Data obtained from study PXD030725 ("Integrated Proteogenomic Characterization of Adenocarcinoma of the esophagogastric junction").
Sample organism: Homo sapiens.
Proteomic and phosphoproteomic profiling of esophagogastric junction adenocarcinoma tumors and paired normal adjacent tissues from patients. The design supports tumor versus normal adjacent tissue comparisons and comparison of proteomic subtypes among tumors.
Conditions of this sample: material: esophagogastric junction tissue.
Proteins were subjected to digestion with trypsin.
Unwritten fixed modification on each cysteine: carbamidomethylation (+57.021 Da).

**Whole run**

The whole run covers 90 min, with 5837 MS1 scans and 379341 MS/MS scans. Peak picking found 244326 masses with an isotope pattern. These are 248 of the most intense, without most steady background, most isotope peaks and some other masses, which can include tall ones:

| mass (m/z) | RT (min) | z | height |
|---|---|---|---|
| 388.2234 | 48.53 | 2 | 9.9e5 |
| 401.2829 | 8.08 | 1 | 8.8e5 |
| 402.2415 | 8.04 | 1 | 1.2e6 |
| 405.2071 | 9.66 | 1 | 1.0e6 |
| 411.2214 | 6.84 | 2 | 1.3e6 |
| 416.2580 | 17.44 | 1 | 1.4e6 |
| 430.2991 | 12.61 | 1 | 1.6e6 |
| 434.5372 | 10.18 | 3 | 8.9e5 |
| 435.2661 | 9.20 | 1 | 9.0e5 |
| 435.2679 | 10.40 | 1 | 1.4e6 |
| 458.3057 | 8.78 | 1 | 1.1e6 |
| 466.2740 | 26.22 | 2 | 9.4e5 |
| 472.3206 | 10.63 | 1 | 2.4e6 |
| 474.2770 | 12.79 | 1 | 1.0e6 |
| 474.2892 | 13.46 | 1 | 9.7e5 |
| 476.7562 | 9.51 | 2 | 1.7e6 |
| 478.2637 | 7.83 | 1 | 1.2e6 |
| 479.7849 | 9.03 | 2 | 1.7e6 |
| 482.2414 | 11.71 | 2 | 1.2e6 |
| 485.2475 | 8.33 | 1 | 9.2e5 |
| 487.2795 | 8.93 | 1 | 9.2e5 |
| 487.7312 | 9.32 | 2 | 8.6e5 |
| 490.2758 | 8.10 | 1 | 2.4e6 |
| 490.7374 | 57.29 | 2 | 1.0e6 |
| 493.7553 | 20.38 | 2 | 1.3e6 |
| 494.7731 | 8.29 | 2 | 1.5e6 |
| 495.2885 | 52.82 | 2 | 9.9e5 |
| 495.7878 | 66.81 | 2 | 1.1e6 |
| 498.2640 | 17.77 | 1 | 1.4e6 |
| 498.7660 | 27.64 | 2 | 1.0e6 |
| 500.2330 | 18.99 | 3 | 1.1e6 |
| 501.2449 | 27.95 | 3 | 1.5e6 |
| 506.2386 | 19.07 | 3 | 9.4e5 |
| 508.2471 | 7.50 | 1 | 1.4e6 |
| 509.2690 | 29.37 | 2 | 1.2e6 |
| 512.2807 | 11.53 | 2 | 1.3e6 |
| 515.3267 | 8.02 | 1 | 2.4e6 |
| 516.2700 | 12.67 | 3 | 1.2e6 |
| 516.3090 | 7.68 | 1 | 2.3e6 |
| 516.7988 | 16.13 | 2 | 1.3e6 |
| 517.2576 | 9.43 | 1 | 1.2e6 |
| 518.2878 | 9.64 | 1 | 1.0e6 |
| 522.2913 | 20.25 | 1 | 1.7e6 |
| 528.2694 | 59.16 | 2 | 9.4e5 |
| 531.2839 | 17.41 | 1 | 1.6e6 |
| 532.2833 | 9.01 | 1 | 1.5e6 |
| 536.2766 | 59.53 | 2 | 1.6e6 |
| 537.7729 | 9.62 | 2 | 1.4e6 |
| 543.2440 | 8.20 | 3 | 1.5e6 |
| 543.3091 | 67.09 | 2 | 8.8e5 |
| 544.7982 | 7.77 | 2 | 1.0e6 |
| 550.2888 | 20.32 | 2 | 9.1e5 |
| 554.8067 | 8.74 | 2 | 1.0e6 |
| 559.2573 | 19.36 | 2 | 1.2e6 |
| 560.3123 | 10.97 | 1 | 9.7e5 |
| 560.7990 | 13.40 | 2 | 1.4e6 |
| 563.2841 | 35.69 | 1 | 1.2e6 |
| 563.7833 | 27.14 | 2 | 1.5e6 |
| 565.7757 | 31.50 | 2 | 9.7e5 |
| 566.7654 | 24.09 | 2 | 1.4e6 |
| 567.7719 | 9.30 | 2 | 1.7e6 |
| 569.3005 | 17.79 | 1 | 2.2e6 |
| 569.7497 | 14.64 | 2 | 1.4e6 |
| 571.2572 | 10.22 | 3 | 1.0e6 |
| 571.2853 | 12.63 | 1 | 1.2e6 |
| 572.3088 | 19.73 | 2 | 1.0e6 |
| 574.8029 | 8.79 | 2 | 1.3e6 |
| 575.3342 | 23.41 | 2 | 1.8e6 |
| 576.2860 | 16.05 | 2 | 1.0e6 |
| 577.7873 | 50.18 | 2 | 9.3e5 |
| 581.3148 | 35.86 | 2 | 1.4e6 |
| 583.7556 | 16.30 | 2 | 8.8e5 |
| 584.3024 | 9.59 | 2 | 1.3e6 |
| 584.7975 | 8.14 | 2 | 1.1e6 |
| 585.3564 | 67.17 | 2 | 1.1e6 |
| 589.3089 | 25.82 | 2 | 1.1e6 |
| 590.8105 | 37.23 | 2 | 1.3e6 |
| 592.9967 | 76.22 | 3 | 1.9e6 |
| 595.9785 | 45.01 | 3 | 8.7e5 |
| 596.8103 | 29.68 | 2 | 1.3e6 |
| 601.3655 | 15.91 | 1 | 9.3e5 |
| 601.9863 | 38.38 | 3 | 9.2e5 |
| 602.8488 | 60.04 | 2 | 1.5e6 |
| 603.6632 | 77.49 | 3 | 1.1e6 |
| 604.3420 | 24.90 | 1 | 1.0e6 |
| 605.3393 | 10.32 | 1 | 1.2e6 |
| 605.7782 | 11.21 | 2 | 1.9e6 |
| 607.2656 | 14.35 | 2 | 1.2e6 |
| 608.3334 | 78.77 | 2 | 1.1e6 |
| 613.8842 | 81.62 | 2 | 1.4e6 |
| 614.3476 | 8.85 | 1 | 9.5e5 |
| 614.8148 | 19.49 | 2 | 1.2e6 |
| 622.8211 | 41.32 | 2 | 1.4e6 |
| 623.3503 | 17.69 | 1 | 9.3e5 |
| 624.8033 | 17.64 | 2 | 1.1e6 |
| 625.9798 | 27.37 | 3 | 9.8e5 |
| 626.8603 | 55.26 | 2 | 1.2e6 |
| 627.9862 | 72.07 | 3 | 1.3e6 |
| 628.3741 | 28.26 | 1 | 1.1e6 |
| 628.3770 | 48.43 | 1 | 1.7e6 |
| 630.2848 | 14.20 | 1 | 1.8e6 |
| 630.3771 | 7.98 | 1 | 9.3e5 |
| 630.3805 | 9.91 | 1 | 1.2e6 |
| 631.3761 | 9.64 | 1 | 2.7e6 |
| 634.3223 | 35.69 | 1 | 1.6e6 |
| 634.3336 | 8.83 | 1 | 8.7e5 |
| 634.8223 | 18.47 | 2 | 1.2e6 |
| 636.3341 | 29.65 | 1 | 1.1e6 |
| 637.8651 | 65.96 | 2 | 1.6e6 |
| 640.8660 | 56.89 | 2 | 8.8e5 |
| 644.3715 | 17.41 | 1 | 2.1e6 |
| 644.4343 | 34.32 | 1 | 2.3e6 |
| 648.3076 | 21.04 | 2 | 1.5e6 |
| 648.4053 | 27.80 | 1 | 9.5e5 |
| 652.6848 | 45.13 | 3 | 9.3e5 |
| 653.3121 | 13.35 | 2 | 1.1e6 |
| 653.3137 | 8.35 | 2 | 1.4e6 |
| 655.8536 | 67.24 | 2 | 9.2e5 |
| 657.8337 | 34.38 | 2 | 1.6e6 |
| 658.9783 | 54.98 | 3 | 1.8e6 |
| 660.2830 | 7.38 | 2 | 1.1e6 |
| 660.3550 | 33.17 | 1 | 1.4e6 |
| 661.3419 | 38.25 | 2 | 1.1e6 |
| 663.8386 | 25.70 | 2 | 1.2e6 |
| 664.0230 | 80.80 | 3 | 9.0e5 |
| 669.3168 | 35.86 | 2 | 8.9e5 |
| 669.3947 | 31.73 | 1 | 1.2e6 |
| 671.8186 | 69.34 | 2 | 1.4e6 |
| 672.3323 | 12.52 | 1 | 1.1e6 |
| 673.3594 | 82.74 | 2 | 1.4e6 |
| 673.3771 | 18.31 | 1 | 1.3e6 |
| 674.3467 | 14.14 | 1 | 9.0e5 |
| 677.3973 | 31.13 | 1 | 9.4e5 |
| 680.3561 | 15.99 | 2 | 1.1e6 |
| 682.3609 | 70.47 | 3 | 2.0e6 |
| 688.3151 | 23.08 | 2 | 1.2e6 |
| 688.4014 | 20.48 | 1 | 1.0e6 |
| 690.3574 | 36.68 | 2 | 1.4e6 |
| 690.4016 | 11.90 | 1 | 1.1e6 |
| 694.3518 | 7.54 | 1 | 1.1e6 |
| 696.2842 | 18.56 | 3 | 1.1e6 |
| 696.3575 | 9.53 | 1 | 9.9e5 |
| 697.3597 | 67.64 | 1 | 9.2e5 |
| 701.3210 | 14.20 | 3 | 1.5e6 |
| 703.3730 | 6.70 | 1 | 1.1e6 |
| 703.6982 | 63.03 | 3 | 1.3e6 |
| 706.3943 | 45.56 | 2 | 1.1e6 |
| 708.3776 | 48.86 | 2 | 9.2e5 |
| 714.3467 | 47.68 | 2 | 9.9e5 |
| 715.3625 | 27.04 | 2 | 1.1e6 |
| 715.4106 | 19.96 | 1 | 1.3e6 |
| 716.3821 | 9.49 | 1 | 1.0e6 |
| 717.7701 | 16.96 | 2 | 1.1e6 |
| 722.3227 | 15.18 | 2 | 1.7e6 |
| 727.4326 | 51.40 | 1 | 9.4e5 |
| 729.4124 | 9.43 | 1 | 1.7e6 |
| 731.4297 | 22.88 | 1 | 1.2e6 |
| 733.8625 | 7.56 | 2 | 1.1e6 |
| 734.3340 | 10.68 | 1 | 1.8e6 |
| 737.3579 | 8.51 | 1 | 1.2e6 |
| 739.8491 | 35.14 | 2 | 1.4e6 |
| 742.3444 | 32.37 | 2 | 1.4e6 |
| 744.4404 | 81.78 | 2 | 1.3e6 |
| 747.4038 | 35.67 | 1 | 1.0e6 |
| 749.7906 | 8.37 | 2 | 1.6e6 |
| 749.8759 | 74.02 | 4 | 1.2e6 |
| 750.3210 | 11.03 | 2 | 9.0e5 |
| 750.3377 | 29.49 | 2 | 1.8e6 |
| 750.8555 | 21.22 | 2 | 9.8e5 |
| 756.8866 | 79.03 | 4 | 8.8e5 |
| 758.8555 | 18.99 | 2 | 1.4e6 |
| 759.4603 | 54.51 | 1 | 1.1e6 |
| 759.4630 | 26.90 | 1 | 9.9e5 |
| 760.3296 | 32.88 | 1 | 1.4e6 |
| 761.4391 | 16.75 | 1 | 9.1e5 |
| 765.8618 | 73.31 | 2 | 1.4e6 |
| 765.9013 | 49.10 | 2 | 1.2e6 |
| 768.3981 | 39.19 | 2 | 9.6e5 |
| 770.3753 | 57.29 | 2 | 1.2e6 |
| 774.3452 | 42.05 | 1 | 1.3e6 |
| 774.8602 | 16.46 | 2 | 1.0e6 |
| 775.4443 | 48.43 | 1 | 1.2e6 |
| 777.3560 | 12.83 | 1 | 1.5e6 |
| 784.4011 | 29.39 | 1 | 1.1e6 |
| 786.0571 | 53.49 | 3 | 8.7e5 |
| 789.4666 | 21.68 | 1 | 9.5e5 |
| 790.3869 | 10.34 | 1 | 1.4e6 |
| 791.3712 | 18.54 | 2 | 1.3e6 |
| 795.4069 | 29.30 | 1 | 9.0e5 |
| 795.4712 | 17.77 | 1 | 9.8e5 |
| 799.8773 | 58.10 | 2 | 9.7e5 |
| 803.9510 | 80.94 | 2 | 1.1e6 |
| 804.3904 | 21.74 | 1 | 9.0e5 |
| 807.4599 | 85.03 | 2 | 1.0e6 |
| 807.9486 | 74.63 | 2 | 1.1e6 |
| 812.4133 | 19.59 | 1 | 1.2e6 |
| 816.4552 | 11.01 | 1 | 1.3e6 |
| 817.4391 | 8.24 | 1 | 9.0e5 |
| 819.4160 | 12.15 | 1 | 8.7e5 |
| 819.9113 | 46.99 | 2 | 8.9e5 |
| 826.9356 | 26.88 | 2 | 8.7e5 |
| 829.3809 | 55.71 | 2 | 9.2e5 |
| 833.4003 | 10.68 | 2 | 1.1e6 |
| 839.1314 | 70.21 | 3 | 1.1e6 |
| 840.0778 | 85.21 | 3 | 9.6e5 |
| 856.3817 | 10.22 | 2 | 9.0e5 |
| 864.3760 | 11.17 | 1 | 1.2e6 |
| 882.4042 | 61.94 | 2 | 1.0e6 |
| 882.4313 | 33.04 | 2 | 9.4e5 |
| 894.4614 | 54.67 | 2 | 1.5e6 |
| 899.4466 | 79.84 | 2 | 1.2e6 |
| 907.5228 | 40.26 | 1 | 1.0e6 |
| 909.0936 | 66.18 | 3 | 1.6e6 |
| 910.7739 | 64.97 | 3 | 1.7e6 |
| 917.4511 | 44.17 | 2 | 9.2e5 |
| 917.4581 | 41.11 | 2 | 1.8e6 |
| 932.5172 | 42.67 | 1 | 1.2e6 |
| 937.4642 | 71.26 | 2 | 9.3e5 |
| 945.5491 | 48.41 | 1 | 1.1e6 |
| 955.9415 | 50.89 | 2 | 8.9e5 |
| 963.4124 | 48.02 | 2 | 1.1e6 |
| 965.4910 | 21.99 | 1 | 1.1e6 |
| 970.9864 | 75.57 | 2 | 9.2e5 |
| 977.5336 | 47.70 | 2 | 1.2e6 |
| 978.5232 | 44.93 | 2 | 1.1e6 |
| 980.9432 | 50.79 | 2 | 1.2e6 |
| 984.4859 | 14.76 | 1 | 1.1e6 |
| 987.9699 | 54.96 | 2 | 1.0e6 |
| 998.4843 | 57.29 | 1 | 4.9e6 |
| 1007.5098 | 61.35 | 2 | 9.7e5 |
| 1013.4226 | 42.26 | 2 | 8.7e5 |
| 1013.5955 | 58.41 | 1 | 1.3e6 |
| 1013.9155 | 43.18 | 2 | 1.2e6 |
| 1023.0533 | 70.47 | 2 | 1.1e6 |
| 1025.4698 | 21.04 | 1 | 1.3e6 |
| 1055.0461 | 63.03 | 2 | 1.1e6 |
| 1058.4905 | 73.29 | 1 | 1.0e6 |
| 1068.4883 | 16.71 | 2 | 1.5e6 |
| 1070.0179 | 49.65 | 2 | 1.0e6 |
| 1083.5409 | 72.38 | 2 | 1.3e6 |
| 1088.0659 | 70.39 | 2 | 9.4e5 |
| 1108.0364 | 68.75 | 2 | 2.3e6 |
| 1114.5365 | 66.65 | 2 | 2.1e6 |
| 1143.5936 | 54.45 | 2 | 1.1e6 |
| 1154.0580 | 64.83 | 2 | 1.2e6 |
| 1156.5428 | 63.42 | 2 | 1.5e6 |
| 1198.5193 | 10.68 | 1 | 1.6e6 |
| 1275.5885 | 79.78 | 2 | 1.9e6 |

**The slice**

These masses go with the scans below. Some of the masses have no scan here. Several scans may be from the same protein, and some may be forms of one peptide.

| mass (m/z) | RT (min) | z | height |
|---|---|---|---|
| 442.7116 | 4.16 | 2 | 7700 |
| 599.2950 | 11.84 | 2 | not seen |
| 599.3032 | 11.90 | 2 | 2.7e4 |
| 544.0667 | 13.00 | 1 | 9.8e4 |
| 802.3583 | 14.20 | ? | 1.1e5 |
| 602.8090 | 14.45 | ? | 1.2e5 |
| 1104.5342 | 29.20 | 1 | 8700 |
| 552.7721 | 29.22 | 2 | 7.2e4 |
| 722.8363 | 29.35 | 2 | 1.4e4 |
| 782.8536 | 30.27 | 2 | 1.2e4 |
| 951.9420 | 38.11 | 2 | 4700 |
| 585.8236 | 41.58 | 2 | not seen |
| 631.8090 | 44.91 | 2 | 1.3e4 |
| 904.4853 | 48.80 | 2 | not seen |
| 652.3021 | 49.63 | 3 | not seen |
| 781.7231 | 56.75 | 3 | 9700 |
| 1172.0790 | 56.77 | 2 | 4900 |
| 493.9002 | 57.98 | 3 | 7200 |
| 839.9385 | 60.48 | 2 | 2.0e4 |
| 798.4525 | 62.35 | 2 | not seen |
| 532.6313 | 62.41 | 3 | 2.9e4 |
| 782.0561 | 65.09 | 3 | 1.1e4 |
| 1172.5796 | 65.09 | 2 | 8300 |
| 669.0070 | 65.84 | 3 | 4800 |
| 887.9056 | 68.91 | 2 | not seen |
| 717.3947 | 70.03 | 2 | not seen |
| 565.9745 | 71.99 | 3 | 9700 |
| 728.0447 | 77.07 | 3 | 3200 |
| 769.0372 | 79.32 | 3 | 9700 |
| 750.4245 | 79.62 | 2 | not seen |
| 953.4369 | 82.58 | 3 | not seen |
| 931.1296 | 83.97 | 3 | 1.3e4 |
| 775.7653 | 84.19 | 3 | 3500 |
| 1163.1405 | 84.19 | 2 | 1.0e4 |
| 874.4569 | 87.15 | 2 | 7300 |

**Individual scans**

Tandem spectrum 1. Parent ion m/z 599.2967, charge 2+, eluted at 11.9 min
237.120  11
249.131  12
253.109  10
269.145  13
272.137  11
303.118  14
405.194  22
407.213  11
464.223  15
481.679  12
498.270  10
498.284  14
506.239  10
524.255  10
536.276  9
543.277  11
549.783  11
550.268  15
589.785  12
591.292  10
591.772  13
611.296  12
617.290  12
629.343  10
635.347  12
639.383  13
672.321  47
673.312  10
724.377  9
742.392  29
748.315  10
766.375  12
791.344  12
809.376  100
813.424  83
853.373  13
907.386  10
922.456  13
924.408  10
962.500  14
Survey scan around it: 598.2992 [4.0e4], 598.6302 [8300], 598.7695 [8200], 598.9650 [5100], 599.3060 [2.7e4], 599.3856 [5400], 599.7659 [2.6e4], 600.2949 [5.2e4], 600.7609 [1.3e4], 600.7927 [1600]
Fragment ions: y3 (407.21), y4 (464.22), y6 (672.32), y7 (809.38), y7^2 (405.19), y8 (922.46)
Peptide matches:
- GFAIHHAGMTR | 0.99
From: U5 small nuclear ribonucleoprotein 200 kDa helicase (SNRNP200, O75643)

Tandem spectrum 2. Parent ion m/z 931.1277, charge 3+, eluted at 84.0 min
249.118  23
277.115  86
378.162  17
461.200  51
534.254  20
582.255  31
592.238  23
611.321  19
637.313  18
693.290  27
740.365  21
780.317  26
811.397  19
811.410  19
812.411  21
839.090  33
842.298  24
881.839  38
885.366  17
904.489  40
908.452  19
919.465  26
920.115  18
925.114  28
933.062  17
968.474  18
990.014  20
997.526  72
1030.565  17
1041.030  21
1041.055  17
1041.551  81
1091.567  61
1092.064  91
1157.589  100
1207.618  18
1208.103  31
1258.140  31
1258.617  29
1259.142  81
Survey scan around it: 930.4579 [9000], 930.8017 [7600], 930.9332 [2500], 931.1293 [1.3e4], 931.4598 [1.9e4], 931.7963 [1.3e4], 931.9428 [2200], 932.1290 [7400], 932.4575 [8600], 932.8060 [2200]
Fragment ions: y5 (611.32), y6 (740.37), y7 (811.41), y17^2 (904.49), y18^2 (997.53), y19^2 (1041.03), y20^2 (1091.57), y22^2 (1207.62), y23^2 (1258.14), y23^3 (839.09), b2 (277.12), b3 (378.16), b4-H2O (461.20), b5-H2O (592.24), b6-H2O (693.29), b7-H2O (780.32), prec-H2O^3 (925.11), y20^2 iso1 (1092.06)
Peptide matches:
- FETTMTSWGLVVSSINNIAENVNHK | 0.90
From: Cobalamin binding intrinsic factor (CBLIF, P27352)

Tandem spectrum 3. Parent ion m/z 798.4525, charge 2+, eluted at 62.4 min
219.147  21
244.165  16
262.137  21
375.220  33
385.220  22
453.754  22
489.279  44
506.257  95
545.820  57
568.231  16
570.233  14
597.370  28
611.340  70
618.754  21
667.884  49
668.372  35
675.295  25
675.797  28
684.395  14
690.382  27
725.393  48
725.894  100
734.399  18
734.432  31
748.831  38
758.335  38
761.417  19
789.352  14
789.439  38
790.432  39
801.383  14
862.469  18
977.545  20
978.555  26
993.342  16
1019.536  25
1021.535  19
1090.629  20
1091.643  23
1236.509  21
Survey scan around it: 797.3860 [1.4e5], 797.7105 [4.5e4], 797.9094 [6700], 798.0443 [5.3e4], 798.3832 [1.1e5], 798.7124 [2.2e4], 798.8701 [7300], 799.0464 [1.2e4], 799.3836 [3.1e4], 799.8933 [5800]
Fragment ions: y2 (262.14), y3 (375.22), y4 (506.26), y6 (690.38), y7 (761.42), y8 (862.47), b3 (385.22), b5 (597.37), b6 (734.43), b8^2 (453.75), b9 (977.55), b9^2 (489.28), b10 (1090.63), b10^2 (545.82), b11^2 (611.34), b12^2 (667.88), b13^2 (725.39), prec-H2O^2 (789.44)
Peptide matches:
- RLDLVHTAALMLDK | 0.99
From: U5 small nuclear ribonucleoprotein 200 kDa helicase (SNRNP200, O75643)

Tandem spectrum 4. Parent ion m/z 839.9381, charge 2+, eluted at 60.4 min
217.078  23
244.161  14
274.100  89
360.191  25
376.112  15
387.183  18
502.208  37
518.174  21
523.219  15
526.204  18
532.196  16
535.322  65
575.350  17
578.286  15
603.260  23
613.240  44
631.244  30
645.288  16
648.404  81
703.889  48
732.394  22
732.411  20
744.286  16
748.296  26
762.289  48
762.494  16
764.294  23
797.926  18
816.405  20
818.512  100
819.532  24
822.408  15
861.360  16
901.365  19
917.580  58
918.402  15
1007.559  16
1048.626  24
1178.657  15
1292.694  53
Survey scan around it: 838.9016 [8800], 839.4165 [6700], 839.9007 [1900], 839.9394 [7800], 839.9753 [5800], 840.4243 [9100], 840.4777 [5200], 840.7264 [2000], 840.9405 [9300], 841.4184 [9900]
Fragment ions: y2 (244.16), y4 (535.32), y5 (648.40), y7 (818.51), y8 (917.58), y9 (1048.63), y11 (1292.69), b2 (217.08), b3 (274.10), b4 (387.18), b5 (502.21), b6 (631.24), b7 (762.29), b8 (861.36), b9 (918.40), b6-H2O (613.24), b7-H2O (744.29), a6 (603.26), int DEM (376.11)
Peptide matches:
- SEGIDEMVGIIYKPK | 0.99
From: U5 small nuclear ribonucleoprotein 200 kDa helicase (SNRNP200, O75643)

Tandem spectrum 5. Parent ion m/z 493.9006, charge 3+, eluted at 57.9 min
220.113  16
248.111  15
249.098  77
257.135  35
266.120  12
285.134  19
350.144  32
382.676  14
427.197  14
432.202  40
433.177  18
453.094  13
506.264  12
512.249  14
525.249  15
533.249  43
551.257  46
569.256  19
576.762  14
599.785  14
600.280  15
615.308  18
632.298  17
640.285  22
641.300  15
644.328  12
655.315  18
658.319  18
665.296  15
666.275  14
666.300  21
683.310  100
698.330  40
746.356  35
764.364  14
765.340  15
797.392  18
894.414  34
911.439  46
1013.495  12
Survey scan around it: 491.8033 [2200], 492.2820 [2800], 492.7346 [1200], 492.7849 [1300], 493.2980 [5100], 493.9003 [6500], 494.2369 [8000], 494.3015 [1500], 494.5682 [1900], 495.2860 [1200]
Fragment ions: y4 (551.26), y5 (698.33), y6 (797.39), y7 (911.44), b2 (266.12), b5 (569.26), b5^2 (285.13), b6 (683.31), y4-H2O (533.25), y7-NH3 (894.41), b2-H2O (248.11), b2-NH3 (249.10), b3-NH3 (350.14), b6-H2O (665.30), b6-NH3 (666.28), b7-H2O (764.36), b7-NH3 (765.34), b9-NH3^2 (525.25), a6 (655.32), int FHF (432.20)
Peptide matches:
- QHTTTNVFHFTF | 0.90
From: Acyl-coenzyme A thioesterase 9, mitochondrial (ACOT9, Q9Y305)

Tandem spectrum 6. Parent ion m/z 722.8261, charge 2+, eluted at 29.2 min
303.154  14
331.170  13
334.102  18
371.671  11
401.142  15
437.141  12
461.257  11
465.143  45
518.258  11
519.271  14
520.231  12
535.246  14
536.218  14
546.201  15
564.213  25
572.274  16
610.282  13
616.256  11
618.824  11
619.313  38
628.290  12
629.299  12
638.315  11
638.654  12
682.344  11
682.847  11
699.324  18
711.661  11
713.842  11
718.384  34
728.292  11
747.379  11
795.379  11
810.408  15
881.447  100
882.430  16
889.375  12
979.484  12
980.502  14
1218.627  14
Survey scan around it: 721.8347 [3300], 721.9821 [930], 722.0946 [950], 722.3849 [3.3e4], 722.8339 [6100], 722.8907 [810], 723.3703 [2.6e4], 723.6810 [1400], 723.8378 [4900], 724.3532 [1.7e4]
Fragment ions: y5 (518.26), y6 (619.31), y7 (718.38), y8 (881.45), y9 (980.50), b3 (334.10), b4 (465.14), b5 (564.21), b5-H2O (546.20), a5 (536.22)
Peptide matches:
- M(+15.99)ADMVYVTQSAGR | 0.90
- MADM(+15.99)VYVTQSAGR | 0.10
From: U5 small nuclear ribonucleoprotein 200 kDa helicase (SNRNP200, O75643)

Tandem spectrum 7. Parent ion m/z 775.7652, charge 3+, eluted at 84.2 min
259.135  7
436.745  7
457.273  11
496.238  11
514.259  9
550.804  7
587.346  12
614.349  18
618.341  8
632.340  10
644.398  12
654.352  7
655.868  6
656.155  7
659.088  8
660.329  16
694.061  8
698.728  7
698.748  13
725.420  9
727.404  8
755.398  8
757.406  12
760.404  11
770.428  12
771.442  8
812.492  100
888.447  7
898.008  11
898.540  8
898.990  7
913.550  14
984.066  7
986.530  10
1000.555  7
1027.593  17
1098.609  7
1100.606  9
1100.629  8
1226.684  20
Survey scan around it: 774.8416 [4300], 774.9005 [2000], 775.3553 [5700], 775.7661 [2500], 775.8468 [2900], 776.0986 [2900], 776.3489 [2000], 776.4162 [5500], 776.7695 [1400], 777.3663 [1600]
Fragment ions: y6 (644.40), y8 (812.49), y9 (913.55), y9^2 (457.27), y10 (1027.59), y11 (1098.61), y12 (1226.68), b6 (660.33), b9 (1000.56), y17-H2O^2 (898.01), b5-NH3 (496.24)
Peptide matches:
- VDQGLFVQLVQANTPASLVGLR | 0.90
From: Syntenin-2 (SDCBP2, Q9H190)

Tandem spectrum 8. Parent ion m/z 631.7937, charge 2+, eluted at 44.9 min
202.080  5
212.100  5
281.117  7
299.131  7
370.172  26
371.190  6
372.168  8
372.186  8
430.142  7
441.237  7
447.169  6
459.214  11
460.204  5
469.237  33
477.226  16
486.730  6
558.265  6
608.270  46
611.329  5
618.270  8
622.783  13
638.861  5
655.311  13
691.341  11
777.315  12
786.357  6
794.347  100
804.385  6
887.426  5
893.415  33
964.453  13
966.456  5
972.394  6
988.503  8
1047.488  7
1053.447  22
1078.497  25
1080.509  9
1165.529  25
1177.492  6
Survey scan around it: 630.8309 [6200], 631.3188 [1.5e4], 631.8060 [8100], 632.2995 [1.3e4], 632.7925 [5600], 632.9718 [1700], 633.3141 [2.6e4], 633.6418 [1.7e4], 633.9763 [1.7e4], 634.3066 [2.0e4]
Fragment ions: y4 (477.23), y5 (608.27), y6 (794.35), y7 (893.42), y8 (964.45), y9 (1078.50), y10 (1165.53), b3 (299.13), b4 (370.17), b5 (469.24), b6 (655.31), b7 (786.36), y4-H2O (459.21), y4-NH3 (460.20), y6-NH3 (777.32), prec-H2O^2 (622.78), int SN (202.08), int SNAV (372.19), int WME (447.17)
Peptide matches:
- PSNAVWMENSK | 0.99
From: Acyl-coenzyme A thioesterase 9, mitochondrial (ACOT9, Q9Y305)

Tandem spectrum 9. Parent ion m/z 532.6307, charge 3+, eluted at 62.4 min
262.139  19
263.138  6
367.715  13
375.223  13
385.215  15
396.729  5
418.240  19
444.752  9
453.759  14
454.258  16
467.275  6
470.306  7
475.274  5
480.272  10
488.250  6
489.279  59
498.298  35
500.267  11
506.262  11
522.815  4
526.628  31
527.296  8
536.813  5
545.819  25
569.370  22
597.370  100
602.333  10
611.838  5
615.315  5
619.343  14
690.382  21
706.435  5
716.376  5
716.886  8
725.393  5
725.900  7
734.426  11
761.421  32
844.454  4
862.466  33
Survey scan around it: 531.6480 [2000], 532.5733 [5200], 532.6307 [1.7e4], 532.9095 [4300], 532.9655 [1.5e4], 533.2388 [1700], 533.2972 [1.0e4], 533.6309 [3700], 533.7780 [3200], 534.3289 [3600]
Same neutral mass as scan 3, in a different charge state and at about the same time. Recurring here: that scan's b10^2, b13^2, y2, y3, y4, y6, y7 and y8.
Fragment ions: y2 (262.14), y3 (375.22), y4 (506.26), y5 (619.34), y6 (690.38), y7 (761.42), y8 (862.47), y9^2 (500.27), b3 (385.22), b4 (498.30), b5 (597.37), b6 (734.43), b6^2 (367.72), b7^2 (418.24), b8^2 (453.76), b9^2 (489.28), b10^2 (545.82), b13^2 (725.39), y4-H2O (488.25), y8-H2O (844.45), b8-H2O^2 (444.75), b9-H2O^2 (480.27), b10-H2O^2 (536.81), b13-NH3^2 (716.89), a4 (470.31), a5 (569.37), a6 (706.44), prec-H2O^3 (526.63), b8^2 iso1 (454.26), b13^2 iso1 (725.90)
Peptide matches:
- RLDLVHTAALMLDK | 0.99
From: U5 small nuclear ribonucleoprotein 200 kDa helicase (SNRNP200, O75643)

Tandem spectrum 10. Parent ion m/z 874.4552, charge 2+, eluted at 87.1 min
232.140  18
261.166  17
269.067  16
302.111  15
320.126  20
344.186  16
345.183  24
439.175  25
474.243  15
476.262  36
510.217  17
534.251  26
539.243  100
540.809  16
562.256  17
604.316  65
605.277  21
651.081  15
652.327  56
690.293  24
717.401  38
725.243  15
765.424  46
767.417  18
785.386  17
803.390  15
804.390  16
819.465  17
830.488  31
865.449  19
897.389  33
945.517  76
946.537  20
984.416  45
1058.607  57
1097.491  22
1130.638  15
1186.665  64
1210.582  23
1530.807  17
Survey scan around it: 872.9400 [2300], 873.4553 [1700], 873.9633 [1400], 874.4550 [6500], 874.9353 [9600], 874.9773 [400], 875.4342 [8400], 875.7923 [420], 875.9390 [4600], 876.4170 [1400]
Fragment ions: y2 (232.14), y4 (476.26), y5 (604.32), y6 (717.40), y7 (830.49), y8 (945.52), y9 (1058.61), y11 (1186.67), y14^2 (765.42), b2 (320.13), b4 (562.26), b7 (803.39), b2-H2O (302.11), b7-H2O (785.39), a4 (534.25), prec-H2O^2 (865.45), b7 iso1 (804.39)
Peptide matches:
- W(+31.99)TELGALDILQMLGR | 0.90
From: U5 small nuclear ribonucleoprotein 200 kDa helicase (SNRNP200, O75643)

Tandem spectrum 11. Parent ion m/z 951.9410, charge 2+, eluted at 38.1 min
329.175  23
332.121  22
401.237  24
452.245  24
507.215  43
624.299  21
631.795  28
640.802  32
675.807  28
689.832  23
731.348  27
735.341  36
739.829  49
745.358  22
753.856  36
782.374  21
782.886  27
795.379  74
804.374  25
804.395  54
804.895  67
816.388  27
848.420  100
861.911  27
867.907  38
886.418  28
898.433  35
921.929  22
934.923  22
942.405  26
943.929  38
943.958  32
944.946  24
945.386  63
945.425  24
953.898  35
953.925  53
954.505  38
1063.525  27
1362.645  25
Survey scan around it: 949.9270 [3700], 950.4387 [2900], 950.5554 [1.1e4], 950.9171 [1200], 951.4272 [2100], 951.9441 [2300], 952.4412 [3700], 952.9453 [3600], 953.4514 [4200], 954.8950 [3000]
Fragment ions: y5 (624.30), b6 (735.34), b7 (848.42), b9 (1063.53), b12^2 (689.83), b13^2 (753.86), b14^2 (804.40), y4-H2O (507.22), b11-NH3^2 (631.80), b13-NH3^2 (745.36), b14-H2O^2 (795.38), b14^2 iso1 (804.90)
Peptide matches:
- IASHYYITNDTVQTYN | 0.90
From: U5 small nuclear ribonucleoprotein 200 kDa helicase (SNRNP200, O75643)

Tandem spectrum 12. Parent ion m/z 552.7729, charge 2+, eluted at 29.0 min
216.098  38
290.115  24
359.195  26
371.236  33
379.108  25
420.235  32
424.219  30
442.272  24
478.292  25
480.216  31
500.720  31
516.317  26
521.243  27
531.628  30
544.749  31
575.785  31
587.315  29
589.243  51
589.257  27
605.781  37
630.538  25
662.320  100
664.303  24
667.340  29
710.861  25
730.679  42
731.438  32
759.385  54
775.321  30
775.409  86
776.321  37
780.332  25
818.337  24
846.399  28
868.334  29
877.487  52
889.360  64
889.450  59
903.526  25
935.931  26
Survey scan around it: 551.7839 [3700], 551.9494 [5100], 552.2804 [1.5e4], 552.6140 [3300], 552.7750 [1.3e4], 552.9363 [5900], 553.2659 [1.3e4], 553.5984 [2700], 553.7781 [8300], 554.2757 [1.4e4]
Fragment ions: y5 (662.32), y6 (775.41), y7 (889.45), b2 (216.10)
Peptide matches:
- SQNLVDICR | 0.90
From: tRNA (carboxymethyluridine(34)-5-O)-methyltransferase ALKBH8 (ALKBH8, Q96BT7)

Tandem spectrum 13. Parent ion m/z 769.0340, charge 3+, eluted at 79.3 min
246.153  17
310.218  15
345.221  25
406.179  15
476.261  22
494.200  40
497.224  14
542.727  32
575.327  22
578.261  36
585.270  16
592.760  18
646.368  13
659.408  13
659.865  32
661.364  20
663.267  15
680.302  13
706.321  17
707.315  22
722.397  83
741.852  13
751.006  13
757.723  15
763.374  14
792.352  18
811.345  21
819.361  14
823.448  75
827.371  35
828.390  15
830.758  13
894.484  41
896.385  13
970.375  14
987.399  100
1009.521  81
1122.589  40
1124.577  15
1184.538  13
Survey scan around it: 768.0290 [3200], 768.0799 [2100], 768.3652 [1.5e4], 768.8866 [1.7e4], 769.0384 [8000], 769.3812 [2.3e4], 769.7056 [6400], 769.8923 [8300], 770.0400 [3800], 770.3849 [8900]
Fragment ions: y2 (246.15), y3 (345.22), y4 (476.26), y5 (575.33), y6 (722.40), y7 (823.45), y8 (894.48), y9 (1009.52), y10 (1122.59), y12^2 (659.87), b6 (680.30), b7 (827.37), b8 (987.40), b8^2 (494.20), b9^2 (542.73), b12^2 (706.32), b13^2 (741.85), b14^2 (792.35), b6-NH3 (663.27), b8-NH3 (970.38), prec-NH3^3 (763.37)
Peptide matches:
- QLHGDEFCPVLDATFVMVAR | 0.99
From: Acyl-coenzyme A thioesterase 9, mitochondrial (ACOT9, Q9Y305)

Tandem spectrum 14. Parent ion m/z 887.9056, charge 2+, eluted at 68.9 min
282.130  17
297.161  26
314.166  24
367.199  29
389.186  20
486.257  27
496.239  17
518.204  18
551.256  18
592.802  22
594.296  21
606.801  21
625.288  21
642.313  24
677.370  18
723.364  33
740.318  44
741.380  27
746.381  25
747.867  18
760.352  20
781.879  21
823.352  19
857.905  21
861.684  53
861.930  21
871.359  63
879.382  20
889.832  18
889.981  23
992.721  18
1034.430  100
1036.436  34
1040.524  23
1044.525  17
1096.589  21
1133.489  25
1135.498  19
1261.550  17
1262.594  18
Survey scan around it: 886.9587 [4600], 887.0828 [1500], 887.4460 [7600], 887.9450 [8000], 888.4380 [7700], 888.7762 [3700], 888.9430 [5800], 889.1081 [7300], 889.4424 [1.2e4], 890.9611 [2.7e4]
Fragment ions: y4 (625.29), y5 (740.32), y6 (871.36), y7 (1034.43), y8 (1133.49), y9 (1261.55), b3 (314.17), b6 (642.31), b7 (741.38), b4-H2O (367.20), b5-H2O (496.24), b7-H2O (723.36), prec-NH3^2 (879.38)
Peptide matches:
- EALAEQVYMDWYEK | 0.99
From: U5 small nuclear ribonucleoprotein 200 kDa helicase (SNRNP200, O75643)

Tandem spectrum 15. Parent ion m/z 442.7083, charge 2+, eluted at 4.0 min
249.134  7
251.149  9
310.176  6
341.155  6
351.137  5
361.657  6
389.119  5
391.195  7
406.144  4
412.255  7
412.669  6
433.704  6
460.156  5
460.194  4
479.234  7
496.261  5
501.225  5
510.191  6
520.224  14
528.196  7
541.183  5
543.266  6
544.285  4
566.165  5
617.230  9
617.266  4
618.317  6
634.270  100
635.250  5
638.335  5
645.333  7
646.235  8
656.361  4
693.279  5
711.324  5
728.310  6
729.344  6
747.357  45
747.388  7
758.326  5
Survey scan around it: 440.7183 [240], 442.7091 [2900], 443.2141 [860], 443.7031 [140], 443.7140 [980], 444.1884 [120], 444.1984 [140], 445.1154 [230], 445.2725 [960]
Fragment ions: y4 (520.22), y5 (634.27), y6 (747.36), b2 (251.15), b4 (479.23), b6-NH3 (693.28), prec-H2O^2 (433.70), int NNC (389.12), int NNCA (460.16)
Peptide matches:
- HINNCAR | 0.99
From: Protein IMPACT (IMPACT, Q9P2X3)

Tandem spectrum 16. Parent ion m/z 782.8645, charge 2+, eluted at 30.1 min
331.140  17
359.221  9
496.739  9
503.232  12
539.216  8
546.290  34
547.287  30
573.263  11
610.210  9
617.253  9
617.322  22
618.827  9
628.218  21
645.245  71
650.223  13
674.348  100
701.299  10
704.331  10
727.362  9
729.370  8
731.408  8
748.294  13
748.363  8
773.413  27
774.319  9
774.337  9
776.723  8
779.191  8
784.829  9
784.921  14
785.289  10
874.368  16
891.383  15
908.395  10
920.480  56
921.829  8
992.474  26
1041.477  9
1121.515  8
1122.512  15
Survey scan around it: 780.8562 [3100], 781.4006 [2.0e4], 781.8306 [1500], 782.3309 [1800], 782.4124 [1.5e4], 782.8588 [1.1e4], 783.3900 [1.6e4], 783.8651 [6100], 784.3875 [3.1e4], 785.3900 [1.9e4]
Fragment ions: y6 (546.29), y7 (617.32), y8 (674.35), y9 (773.41), y10 (920.48), b6 (645.25), b8 (891.38), b6-NH3 (628.22), a6 (617.25)
Peptide matches:
- NSDDNVFVGAPTGSGK | 0.90
From: U5 small nuclear ribonucleoprotein 200 kDa helicase (SNRNP200, O75643)

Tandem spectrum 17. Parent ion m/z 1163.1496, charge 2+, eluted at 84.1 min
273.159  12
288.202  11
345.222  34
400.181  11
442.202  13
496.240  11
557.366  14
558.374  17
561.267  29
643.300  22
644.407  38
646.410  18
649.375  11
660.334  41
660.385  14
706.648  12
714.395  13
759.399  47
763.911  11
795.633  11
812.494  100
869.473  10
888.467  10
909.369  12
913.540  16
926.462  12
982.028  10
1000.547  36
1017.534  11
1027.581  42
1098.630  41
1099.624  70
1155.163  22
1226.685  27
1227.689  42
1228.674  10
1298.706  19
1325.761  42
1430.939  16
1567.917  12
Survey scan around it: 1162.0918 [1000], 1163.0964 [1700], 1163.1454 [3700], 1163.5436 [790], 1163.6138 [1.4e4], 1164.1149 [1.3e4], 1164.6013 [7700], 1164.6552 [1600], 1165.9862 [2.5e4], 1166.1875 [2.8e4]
Same neutral mass as scan 7, at another charge and at about the same time. Shared peaks include scan 7's b6, b9, y6, y8, y9, y10, y11 and y12.
Fragment ions: y2 (288.20), y3 (345.22), y5 (557.37), y6 (644.41), y8 (812.49), y9 (913.54), y10 (1027.58), y11 (1098.63), y12 (1226.69), y13 (1325.76), b4 (400.18), b6 (660.33), b7 (759.40), b9 (1000.55), b10 (1099.62), b11 (1227.69), b12 (1298.71), b5-NH3 (496.24), b6-NH3 (643.30)
Peptide matches:
- VDQGLFVQLVQANTPASLVGLR | 0.99
From: Syntenin-2 (SDCBP2, Q9H190)

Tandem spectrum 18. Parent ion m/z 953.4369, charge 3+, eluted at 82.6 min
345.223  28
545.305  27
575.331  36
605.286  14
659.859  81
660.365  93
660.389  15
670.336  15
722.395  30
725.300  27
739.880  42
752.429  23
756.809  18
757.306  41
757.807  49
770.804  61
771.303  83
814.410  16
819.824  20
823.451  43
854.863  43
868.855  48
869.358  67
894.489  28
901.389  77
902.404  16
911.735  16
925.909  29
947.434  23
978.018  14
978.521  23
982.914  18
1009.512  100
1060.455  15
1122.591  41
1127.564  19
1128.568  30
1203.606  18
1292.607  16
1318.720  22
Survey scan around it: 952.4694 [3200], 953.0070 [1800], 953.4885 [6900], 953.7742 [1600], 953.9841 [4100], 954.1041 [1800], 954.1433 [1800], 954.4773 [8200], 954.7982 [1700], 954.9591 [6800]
Relative to scan 13, this peptide measures about 553.21 Da heavier. Recurring here: that scan's y3, y5, y6, y7, y8, y9, y10 and y12^2. Shifted by that mass, divided by the ion's charge: that scan's b8^2 to 770.80 (b12^2 here), b12^2 to 982.91 (b16^2 here).
Fragment ions: y3 (345.22), y5 (575.33), y6 (722.40), y7 (823.45), y8 (894.49), y9 (1009.51), y10 (1122.59), y12 (1318.72), y12^2 (659.86), y13^2 (739.88), b12^2 (770.80), b14^2 (868.86), b16^2 (982.91), b18-NH3^2 (1060.46), prec-H2O^3 (947.43), y12^2 iso1 (660.37), b12^2 iso1 (771.30), b14^2 iso1 (869.36)
Peptide matches:
- MQM(+15.99)FQLHGDEFCPVLDATFVMVAR | 0.55
- M(+15.99)QMFQLHGDEFCPVLDATFVMVAR | 0.35
From: Acyl-coenzyme A thioesterase 9, mitochondrial (ACOT9, Q9Y305)

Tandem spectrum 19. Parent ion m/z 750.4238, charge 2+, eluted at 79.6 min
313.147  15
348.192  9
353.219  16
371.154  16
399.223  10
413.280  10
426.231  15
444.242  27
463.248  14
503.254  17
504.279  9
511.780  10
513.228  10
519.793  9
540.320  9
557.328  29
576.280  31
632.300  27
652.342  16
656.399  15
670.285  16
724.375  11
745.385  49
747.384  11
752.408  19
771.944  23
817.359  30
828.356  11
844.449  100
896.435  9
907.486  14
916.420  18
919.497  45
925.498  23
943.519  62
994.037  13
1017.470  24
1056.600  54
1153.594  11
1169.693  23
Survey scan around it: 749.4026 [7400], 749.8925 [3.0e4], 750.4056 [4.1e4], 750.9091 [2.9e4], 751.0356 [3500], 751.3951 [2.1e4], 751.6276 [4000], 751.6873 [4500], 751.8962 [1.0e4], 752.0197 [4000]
Fragment ions: y4 (503.25), y5 (632.30), y6 (745.39), y7 (844.45), y8 (943.52), y9 (1056.60), y10 (1169.69), b5 (444.24), b6 (557.33), b7 (656.40), y8-H2O (925.50), y9-H2O^2 (519.79), b4-H2O (313.15), b5-H2O (426.23)
Peptide matches:
- SGSVLLVVLEEAQR | 0.99
From: Cobalamin binding intrinsic factor (CBLIF, P27352)

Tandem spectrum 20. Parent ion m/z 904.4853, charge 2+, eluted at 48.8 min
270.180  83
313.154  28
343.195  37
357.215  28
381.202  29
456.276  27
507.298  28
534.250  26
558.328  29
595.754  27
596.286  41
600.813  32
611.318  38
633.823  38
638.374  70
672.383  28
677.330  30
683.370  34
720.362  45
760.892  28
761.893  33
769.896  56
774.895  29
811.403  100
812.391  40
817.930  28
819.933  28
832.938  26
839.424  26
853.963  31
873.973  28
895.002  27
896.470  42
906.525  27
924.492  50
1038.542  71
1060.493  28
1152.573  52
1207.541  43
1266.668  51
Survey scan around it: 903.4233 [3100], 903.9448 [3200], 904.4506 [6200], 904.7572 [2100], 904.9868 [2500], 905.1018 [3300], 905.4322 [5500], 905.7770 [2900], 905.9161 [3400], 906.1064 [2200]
Fragment ions: y5 (611.32), y7 (811.40), y8 (924.49), y10 (1152.57), y13^2 (720.36), y14^2 (769.90), b3 (270.18), b5 (456.28), y14-H2O^2 (760.89)
Peptide matches:
- GLVVSSINNIAENVNHK | 0.99
From: Cobalamin binding intrinsic factor (CBLIF, P27352)

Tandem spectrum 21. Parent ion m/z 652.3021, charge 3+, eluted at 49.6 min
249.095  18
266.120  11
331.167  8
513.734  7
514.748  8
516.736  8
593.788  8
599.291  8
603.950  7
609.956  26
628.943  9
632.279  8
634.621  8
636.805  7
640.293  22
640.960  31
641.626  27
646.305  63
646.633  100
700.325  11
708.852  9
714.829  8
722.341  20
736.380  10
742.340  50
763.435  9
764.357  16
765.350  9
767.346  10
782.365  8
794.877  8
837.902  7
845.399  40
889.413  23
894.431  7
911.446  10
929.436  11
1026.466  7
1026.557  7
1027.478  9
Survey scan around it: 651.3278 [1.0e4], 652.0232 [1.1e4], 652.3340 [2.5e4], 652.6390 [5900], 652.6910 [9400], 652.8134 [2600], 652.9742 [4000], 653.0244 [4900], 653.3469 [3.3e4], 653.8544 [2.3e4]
Fragment ions: y6 (742.34), y7 (889.41), y8 (1026.47), y8^2 (513.73), y10^2 (636.81), y13^2 (794.88), y14^2 (845.40), b2 (266.12), b7 (782.37), b8 (929.44), b2-NH3 (249.10), b7-H2O (764.36), b7-NH3 (765.35), b8-H2O (911.45), b12-H2O^2 (722.34), prec-H2O^3 (646.31), prec-NH3^3 (646.63), y8 iso1 (1027.48)
Peptide matches:
- QHTTTNVFHFTFMSEK | 0.90
From: Acyl-coenzyme A thioesterase 9, mitochondrial (ACOT9, Q9Y305)

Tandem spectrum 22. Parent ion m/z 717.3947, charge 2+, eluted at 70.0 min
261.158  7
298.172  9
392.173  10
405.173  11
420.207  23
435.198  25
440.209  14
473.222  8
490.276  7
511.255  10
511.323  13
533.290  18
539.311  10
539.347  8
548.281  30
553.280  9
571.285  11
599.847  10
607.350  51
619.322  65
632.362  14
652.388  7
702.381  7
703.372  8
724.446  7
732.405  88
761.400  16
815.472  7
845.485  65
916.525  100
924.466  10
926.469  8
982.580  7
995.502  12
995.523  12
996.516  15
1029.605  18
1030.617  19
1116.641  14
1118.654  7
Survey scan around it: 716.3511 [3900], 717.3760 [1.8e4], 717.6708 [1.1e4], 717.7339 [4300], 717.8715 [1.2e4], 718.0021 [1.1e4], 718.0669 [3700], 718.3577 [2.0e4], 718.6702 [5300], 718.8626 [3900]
Fragment ions: y3 (435.20), y4 (548.28), y5 (619.32), y6 (732.41), y7 (845.49), y8 (916.53), y9 (1029.61), y10 (1116.64), y11^2 (607.35), b4 (405.17), b7 (702.38), b8 (815.47), b6-H2O (571.29), y9 iso1 (1030.62)
Peptide matches:
- YGPSLAILALCQK | 0.99
From: Cobalamin binding intrinsic factor (CBLIF, P27352)

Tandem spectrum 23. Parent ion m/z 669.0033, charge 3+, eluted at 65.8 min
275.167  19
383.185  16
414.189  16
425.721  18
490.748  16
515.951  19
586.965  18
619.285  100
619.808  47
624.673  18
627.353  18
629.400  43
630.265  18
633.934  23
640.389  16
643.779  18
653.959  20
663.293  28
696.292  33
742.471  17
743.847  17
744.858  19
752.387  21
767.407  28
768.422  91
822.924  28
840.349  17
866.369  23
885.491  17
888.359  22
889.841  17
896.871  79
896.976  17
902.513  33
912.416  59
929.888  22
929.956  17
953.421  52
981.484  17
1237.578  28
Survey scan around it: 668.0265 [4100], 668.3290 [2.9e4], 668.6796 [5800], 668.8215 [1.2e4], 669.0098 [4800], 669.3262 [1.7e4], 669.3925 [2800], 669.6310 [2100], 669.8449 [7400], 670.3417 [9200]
Fragment ions: y6 (752.39), y7 (912.42), y10 (1237.58), y10^2 (619.29), b8 (768.42), b10^2 (490.75), b17^2 (929.96)
Peptide matches:
- DKPLSGGLPDICESFLEK | 0.90
From: tRNA (carboxymethyluridine(34)-5-O)-methyltransferase ALKBH8 (ALKBH8, Q96BT7)

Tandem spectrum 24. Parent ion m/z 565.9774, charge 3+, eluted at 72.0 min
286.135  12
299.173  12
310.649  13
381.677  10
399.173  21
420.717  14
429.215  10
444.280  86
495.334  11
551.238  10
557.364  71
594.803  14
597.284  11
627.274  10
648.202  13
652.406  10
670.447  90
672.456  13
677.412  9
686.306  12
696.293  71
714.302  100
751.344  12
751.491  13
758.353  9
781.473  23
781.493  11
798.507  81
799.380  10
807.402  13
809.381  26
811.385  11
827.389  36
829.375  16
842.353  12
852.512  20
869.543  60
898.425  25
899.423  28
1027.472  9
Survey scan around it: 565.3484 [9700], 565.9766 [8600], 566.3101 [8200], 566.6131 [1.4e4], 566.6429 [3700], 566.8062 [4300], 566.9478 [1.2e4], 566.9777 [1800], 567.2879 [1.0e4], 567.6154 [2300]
Fragment ions: y4 (444.28), y5 (557.36), y6 (670.45), y7 (798.51), y8 (869.54), b3 (399.17), b5 (627.27), b6 (714.30), b7 (827.39), b8 (898.43), y7-NH3 (781.47), y8-NH3 (852.51), b6-H2O (696.29), b7-H2O (809.38), a6 (686.31), int PMSI (429.22), b8 iso1 (899.42)
Peptide matches:
- FHNPMSIAQILPSLK | 0.99
From: Cobalamin binding intrinsic factor (CBLIF, P27352)

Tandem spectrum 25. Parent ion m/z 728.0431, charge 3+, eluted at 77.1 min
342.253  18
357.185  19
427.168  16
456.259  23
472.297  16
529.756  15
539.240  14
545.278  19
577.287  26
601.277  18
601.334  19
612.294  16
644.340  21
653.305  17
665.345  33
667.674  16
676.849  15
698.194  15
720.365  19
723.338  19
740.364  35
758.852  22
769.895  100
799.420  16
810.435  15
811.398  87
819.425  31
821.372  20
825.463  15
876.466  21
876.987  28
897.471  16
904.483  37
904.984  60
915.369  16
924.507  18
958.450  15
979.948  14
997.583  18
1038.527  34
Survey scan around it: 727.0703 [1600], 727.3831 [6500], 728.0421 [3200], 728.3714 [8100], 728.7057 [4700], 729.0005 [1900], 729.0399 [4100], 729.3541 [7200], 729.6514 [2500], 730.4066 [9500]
Against scan 20, the neutral mass is about 374.15 Da heavier. Shared peaks include that scan's y7, y13^2 and y14^2. Moved by the same mass: that scan's b3 to 644.34 (b6 here).
Fragment ions: y6 (740.36), y7 (811.40), y9 (1038.53), y12^2 (676.85), y13^2 (720.37), y14^2 (769.90), y15^2 (819.43), y17^2 (904.48), b5 (545.28), b6 (644.34), y6-NH3 (723.34), y15-H2O^2 (810.44), int WGLV (456.26), y17^2 iso1 (904.98)
Peptide matches:
- TSWGLVVSSINNIAENVNHK | 0.90
From: Cobalamin binding intrinsic factor (CBLIF, P27352)

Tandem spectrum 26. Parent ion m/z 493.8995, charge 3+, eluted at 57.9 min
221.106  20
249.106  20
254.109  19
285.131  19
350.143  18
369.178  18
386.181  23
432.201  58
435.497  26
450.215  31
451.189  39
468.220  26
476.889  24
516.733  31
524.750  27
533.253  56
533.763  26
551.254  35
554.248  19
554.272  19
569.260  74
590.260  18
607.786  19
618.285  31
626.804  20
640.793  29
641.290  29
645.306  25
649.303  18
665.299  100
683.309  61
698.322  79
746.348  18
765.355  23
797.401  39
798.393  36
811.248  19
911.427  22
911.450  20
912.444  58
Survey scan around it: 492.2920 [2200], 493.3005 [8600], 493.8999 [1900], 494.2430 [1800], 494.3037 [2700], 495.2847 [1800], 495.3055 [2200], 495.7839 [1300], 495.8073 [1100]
Same precursor as scan 5 and at about the same time. Shared peaks include scan 5's b5, b6, y4, y5, y6 and y7.
Fragment ions: y4 (551.25), y5 (698.32), y6 (797.40), y7 (911.45), y10^2 (607.79), b4 (468.22), b5 (569.26), b6 (683.31), b9^2 (533.76), y4-H2O (533.25), b3-NH3 (350.14), b4-H2O (450.22), b4-NH3 (451.19), b6-H2O (665.30), b7-NH3 (765.36), b8-H2O (911.43), b9-H2O^2 (524.75), b11-NH3^2 (649.30), int FH (285.13), int HFT (386.18), int FHF (432.20)
Peptide matches:
- QHTTTNVFHFTF | 0.99
From: Acyl-coenzyme A thioesterase 9, mitochondrial (ACOT9, Q9Y305)

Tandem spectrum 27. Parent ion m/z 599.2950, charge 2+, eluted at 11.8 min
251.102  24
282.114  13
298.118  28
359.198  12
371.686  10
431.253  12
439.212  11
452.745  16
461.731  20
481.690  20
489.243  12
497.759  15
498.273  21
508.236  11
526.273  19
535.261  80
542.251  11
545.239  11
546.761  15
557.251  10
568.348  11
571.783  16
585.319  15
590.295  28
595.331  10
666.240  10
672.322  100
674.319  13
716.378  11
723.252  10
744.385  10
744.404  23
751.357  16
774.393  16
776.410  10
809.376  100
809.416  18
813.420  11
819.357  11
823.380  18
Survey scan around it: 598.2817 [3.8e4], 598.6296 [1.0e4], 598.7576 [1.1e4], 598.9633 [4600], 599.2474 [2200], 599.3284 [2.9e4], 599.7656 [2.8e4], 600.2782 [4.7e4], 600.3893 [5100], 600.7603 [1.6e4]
Fragment ions: y5 (535.26), y6 (672.32), y7 (809.38), y8^2 (461.73), b5 (526.27), prec-H2O^2 (590.30)
Peptide matches:
- GFAIHHAGMTR | 0.70
- another sequence or form | 0.30
From: U5 small nuclear ribonucleoprotein 200 kDa helicase (SNRNP200, O75643), if the peptide is right

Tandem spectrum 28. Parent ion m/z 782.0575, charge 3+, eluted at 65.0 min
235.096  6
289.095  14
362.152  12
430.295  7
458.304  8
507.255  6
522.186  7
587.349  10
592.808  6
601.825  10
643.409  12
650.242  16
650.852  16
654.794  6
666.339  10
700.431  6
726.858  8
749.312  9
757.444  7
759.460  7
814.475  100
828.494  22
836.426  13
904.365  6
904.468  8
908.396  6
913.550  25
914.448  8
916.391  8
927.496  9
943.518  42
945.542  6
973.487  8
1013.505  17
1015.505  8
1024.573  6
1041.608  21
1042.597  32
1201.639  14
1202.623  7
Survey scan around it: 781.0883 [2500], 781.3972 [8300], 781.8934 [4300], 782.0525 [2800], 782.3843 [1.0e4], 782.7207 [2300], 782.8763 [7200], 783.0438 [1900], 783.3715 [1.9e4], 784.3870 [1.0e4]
Fragment ions: y4 (430.30), y6 (643.41), y8 (828.49), y9 (943.52), y10 (1042.60), y12^2 (666.34), y17^2 (973.49), b8 (914.45), b9 (1013.51), b9^2 (507.26), b16^2 (908.40), y10-H2O (1024.57)
Peptide matches:
- N(+0.98)GLLTNHYVCEVDGQNVIGLK | 0.80
- another sequence or form | 0.20
From: Syntenin-2 (SDCBP2, Q9H190), if the peptide is right

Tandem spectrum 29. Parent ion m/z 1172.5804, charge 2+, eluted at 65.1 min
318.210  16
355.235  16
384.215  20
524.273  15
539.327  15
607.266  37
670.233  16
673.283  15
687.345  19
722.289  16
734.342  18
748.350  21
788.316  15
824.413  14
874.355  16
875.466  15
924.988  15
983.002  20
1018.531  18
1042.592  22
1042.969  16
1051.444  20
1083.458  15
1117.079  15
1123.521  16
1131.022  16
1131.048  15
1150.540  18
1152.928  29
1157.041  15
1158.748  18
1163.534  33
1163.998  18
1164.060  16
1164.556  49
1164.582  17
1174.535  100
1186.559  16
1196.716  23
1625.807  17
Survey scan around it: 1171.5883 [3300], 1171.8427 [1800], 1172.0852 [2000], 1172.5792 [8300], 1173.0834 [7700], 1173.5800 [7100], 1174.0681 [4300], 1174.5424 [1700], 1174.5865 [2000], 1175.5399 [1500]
Fragment ions: none made
Peptide matches: none found

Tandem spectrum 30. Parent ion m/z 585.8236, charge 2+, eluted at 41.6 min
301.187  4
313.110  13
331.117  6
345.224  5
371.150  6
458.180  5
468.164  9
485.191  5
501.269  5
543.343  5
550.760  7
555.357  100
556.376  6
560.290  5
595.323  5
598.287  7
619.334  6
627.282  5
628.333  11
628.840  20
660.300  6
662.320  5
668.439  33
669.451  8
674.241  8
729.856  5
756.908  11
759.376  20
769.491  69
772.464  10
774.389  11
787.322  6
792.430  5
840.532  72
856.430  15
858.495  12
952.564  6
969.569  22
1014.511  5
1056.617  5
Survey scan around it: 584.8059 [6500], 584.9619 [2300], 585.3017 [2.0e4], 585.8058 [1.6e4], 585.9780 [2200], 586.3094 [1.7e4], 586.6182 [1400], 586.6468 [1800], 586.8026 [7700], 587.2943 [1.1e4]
Fragment ions: y3 (345.22), y5 (555.36), y6 (668.44), y7 (769.49), y8 (840.53), y9 (969.57), y10 (1056.62), y9-NH3 (952.56), b3-H2O (313.11), b5-H2O (485.19), b6-H2O (598.29)
Peptide matches:
- NSEATLPIAVR | 0.99
From: Cobalamin binding intrinsic factor (CBLIF, P27352)

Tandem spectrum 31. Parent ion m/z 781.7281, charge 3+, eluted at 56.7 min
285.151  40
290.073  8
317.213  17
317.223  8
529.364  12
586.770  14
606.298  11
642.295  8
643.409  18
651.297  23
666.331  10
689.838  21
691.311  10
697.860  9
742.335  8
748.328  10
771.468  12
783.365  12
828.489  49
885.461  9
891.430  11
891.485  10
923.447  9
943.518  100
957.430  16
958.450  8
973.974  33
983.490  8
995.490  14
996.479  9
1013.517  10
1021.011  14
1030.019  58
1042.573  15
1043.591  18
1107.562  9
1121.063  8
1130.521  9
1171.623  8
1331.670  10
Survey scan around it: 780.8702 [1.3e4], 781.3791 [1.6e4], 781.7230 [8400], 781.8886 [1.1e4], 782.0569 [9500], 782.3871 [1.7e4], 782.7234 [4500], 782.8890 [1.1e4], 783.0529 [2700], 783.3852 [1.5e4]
Fragment ions: y3 (317.22), y5 (529.36), y6 (643.41), y7 (771.47), y8 (828.49), y9 (943.52), y10 (1042.57), y11 (1171.62), y12 (1331.67), y12^2 (666.33), y18^2 (1030.02), b3 (285.15), b10^2 (586.77), b11^2 (651.30), b17^2 (957.43), y18-H2O^2 (1021.01), b9-NH3 (995.49), b11-H2O^2 (642.30)
Peptide matches:
- NGLLTNHYVCEVDGQNVIGLK | 0.99
From: Syntenin-2 (SDCBP2, Q9H190)

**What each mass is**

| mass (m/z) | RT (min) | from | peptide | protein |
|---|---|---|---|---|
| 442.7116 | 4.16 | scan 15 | HINNCAR | IMPACT |
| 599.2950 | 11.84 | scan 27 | GFAIHHAGMTR (uncertain) | SNRNP200, if the peptide is right |
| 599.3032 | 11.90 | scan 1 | GFAIHHAGMTR | SNRNP200 |
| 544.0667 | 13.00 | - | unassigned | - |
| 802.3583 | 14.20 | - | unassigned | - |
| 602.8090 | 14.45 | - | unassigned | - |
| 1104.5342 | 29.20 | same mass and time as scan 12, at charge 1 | SQNLVDICR | ALKBH8 |
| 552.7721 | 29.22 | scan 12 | SQNLVDICR | ALKBH8 |
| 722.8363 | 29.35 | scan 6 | M(+15.99)ADMVYVTQSAGR (site uncertain) | SNRNP200 |
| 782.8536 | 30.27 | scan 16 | NSDDNVFVGAPTGSGK | SNRNP200 |
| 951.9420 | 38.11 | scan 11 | IASHYYITNDTVQTYN | SNRNP200 |
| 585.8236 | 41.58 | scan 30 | NSEATLPIAVR | CBLIF |
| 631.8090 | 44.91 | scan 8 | PSNAVWMENSK | ACOT9 |
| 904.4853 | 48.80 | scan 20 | GLVVSSINNIAENVNHK | CBLIF |
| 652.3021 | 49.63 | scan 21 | QHTTTNVFHFTFMSEK | ACOT9 |
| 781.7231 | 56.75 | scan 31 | NGLLTNHYVCEVDGQNVIGLK | SDCBP2 |
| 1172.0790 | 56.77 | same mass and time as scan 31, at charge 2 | NGLLTNHYVCEVDGQNVIGLK | SDCBP2 |
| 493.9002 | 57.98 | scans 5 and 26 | QHTTTNVFHFTF | ACOT9 |
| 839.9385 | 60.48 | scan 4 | SEGIDEMVGIIYKPK | SNRNP200 |
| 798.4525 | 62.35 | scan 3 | RLDLVHTAALMLDK | SNRNP200 |
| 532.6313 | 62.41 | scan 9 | RLDLVHTAALMLDK | SNRNP200 |
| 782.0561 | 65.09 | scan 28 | N(+0.98)GLLTNHYVCEVDGQNVIGLK (uncertain) | SDCBP2, if the peptide is right |
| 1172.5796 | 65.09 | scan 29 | unassigned | - |
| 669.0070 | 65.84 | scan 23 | DKPLSGGLPDICESFLEK | ALKBH8 |
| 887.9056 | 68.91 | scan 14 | EALAEQVYMDWYEK | SNRNP200 |
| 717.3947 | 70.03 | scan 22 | YGPSLAILALCQK | CBLIF |
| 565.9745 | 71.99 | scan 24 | FHNPMSIAQILPSLK | CBLIF |
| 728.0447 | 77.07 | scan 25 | TSWGLVVSSINNIAENVNHK | CBLIF |
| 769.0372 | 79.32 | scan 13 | QLHGDEFCPVLDATFVMVAR | ACOT9 |
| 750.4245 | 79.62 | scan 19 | SGSVLLVVLEEAQR | CBLIF |
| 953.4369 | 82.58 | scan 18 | MQM(+15.99)FQLHGDEFCPVLDATFVMVAR (site uncertain) | ACOT9 |
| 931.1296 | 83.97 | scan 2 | FETTMTSWGLVVSSINNIAENVNHK | CBLIF |
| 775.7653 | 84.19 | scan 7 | VDQGLFVQLVQANTPASLVGLR | SDCBP2 |
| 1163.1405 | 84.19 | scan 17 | VDQGLFVQLVQANTPASLVGLR | SDCBP2 |
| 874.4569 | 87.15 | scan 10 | W(+31.99)TELGALDILQMLGR | SNRNP200 |

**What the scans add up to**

- Scans 1, 3, 4, 6, 9, 10, 11, 14 and 16: 8 peptides of U5 small nuclear ribonucleoprotein 200 kDa helicase (SNRNP200, O75643). These scans cover residues 91-105, 781-791, 841-855, 953-966, 987-1002, 1078-1090, 1341-1356 and 1383-1396 of its 2136 residues. Scan 27 may belong here too.
- Scans 2, 19, 20, 22, 24, 25 and 30: 7 peptides of Cobalamin binding intrinsic factor (CBLIF, P27352). These scans cover residues 133-156, 262-276, 339-352 and 359-383 of its 417 residues.
- Scans 5, 8, 13, 18, 21 and 26: 5 peptides of Acyl-coenzyme A thioesterase 9, mitochondrial (ACOT9, Q9Y305). These scans cover residues 183-206, 282-292 and 384-399 of its 439 residues.
- Scans 7, 17 and 31: 2 peptides of Syntenin-2 (SDCBP2, Q9H190). These scans cover residues 126-147 and 224-244 of its 292 residues. Scan 28 may belong here too.
- Scans 12 and 23: 2 peptides of tRNA (carboxymethyluridine(34)-5-O)-methyltransferase ALKBH8 (ALKBH8, Q96BT7). These scans cover residues 193-210 and 435-443 of its 664 residues.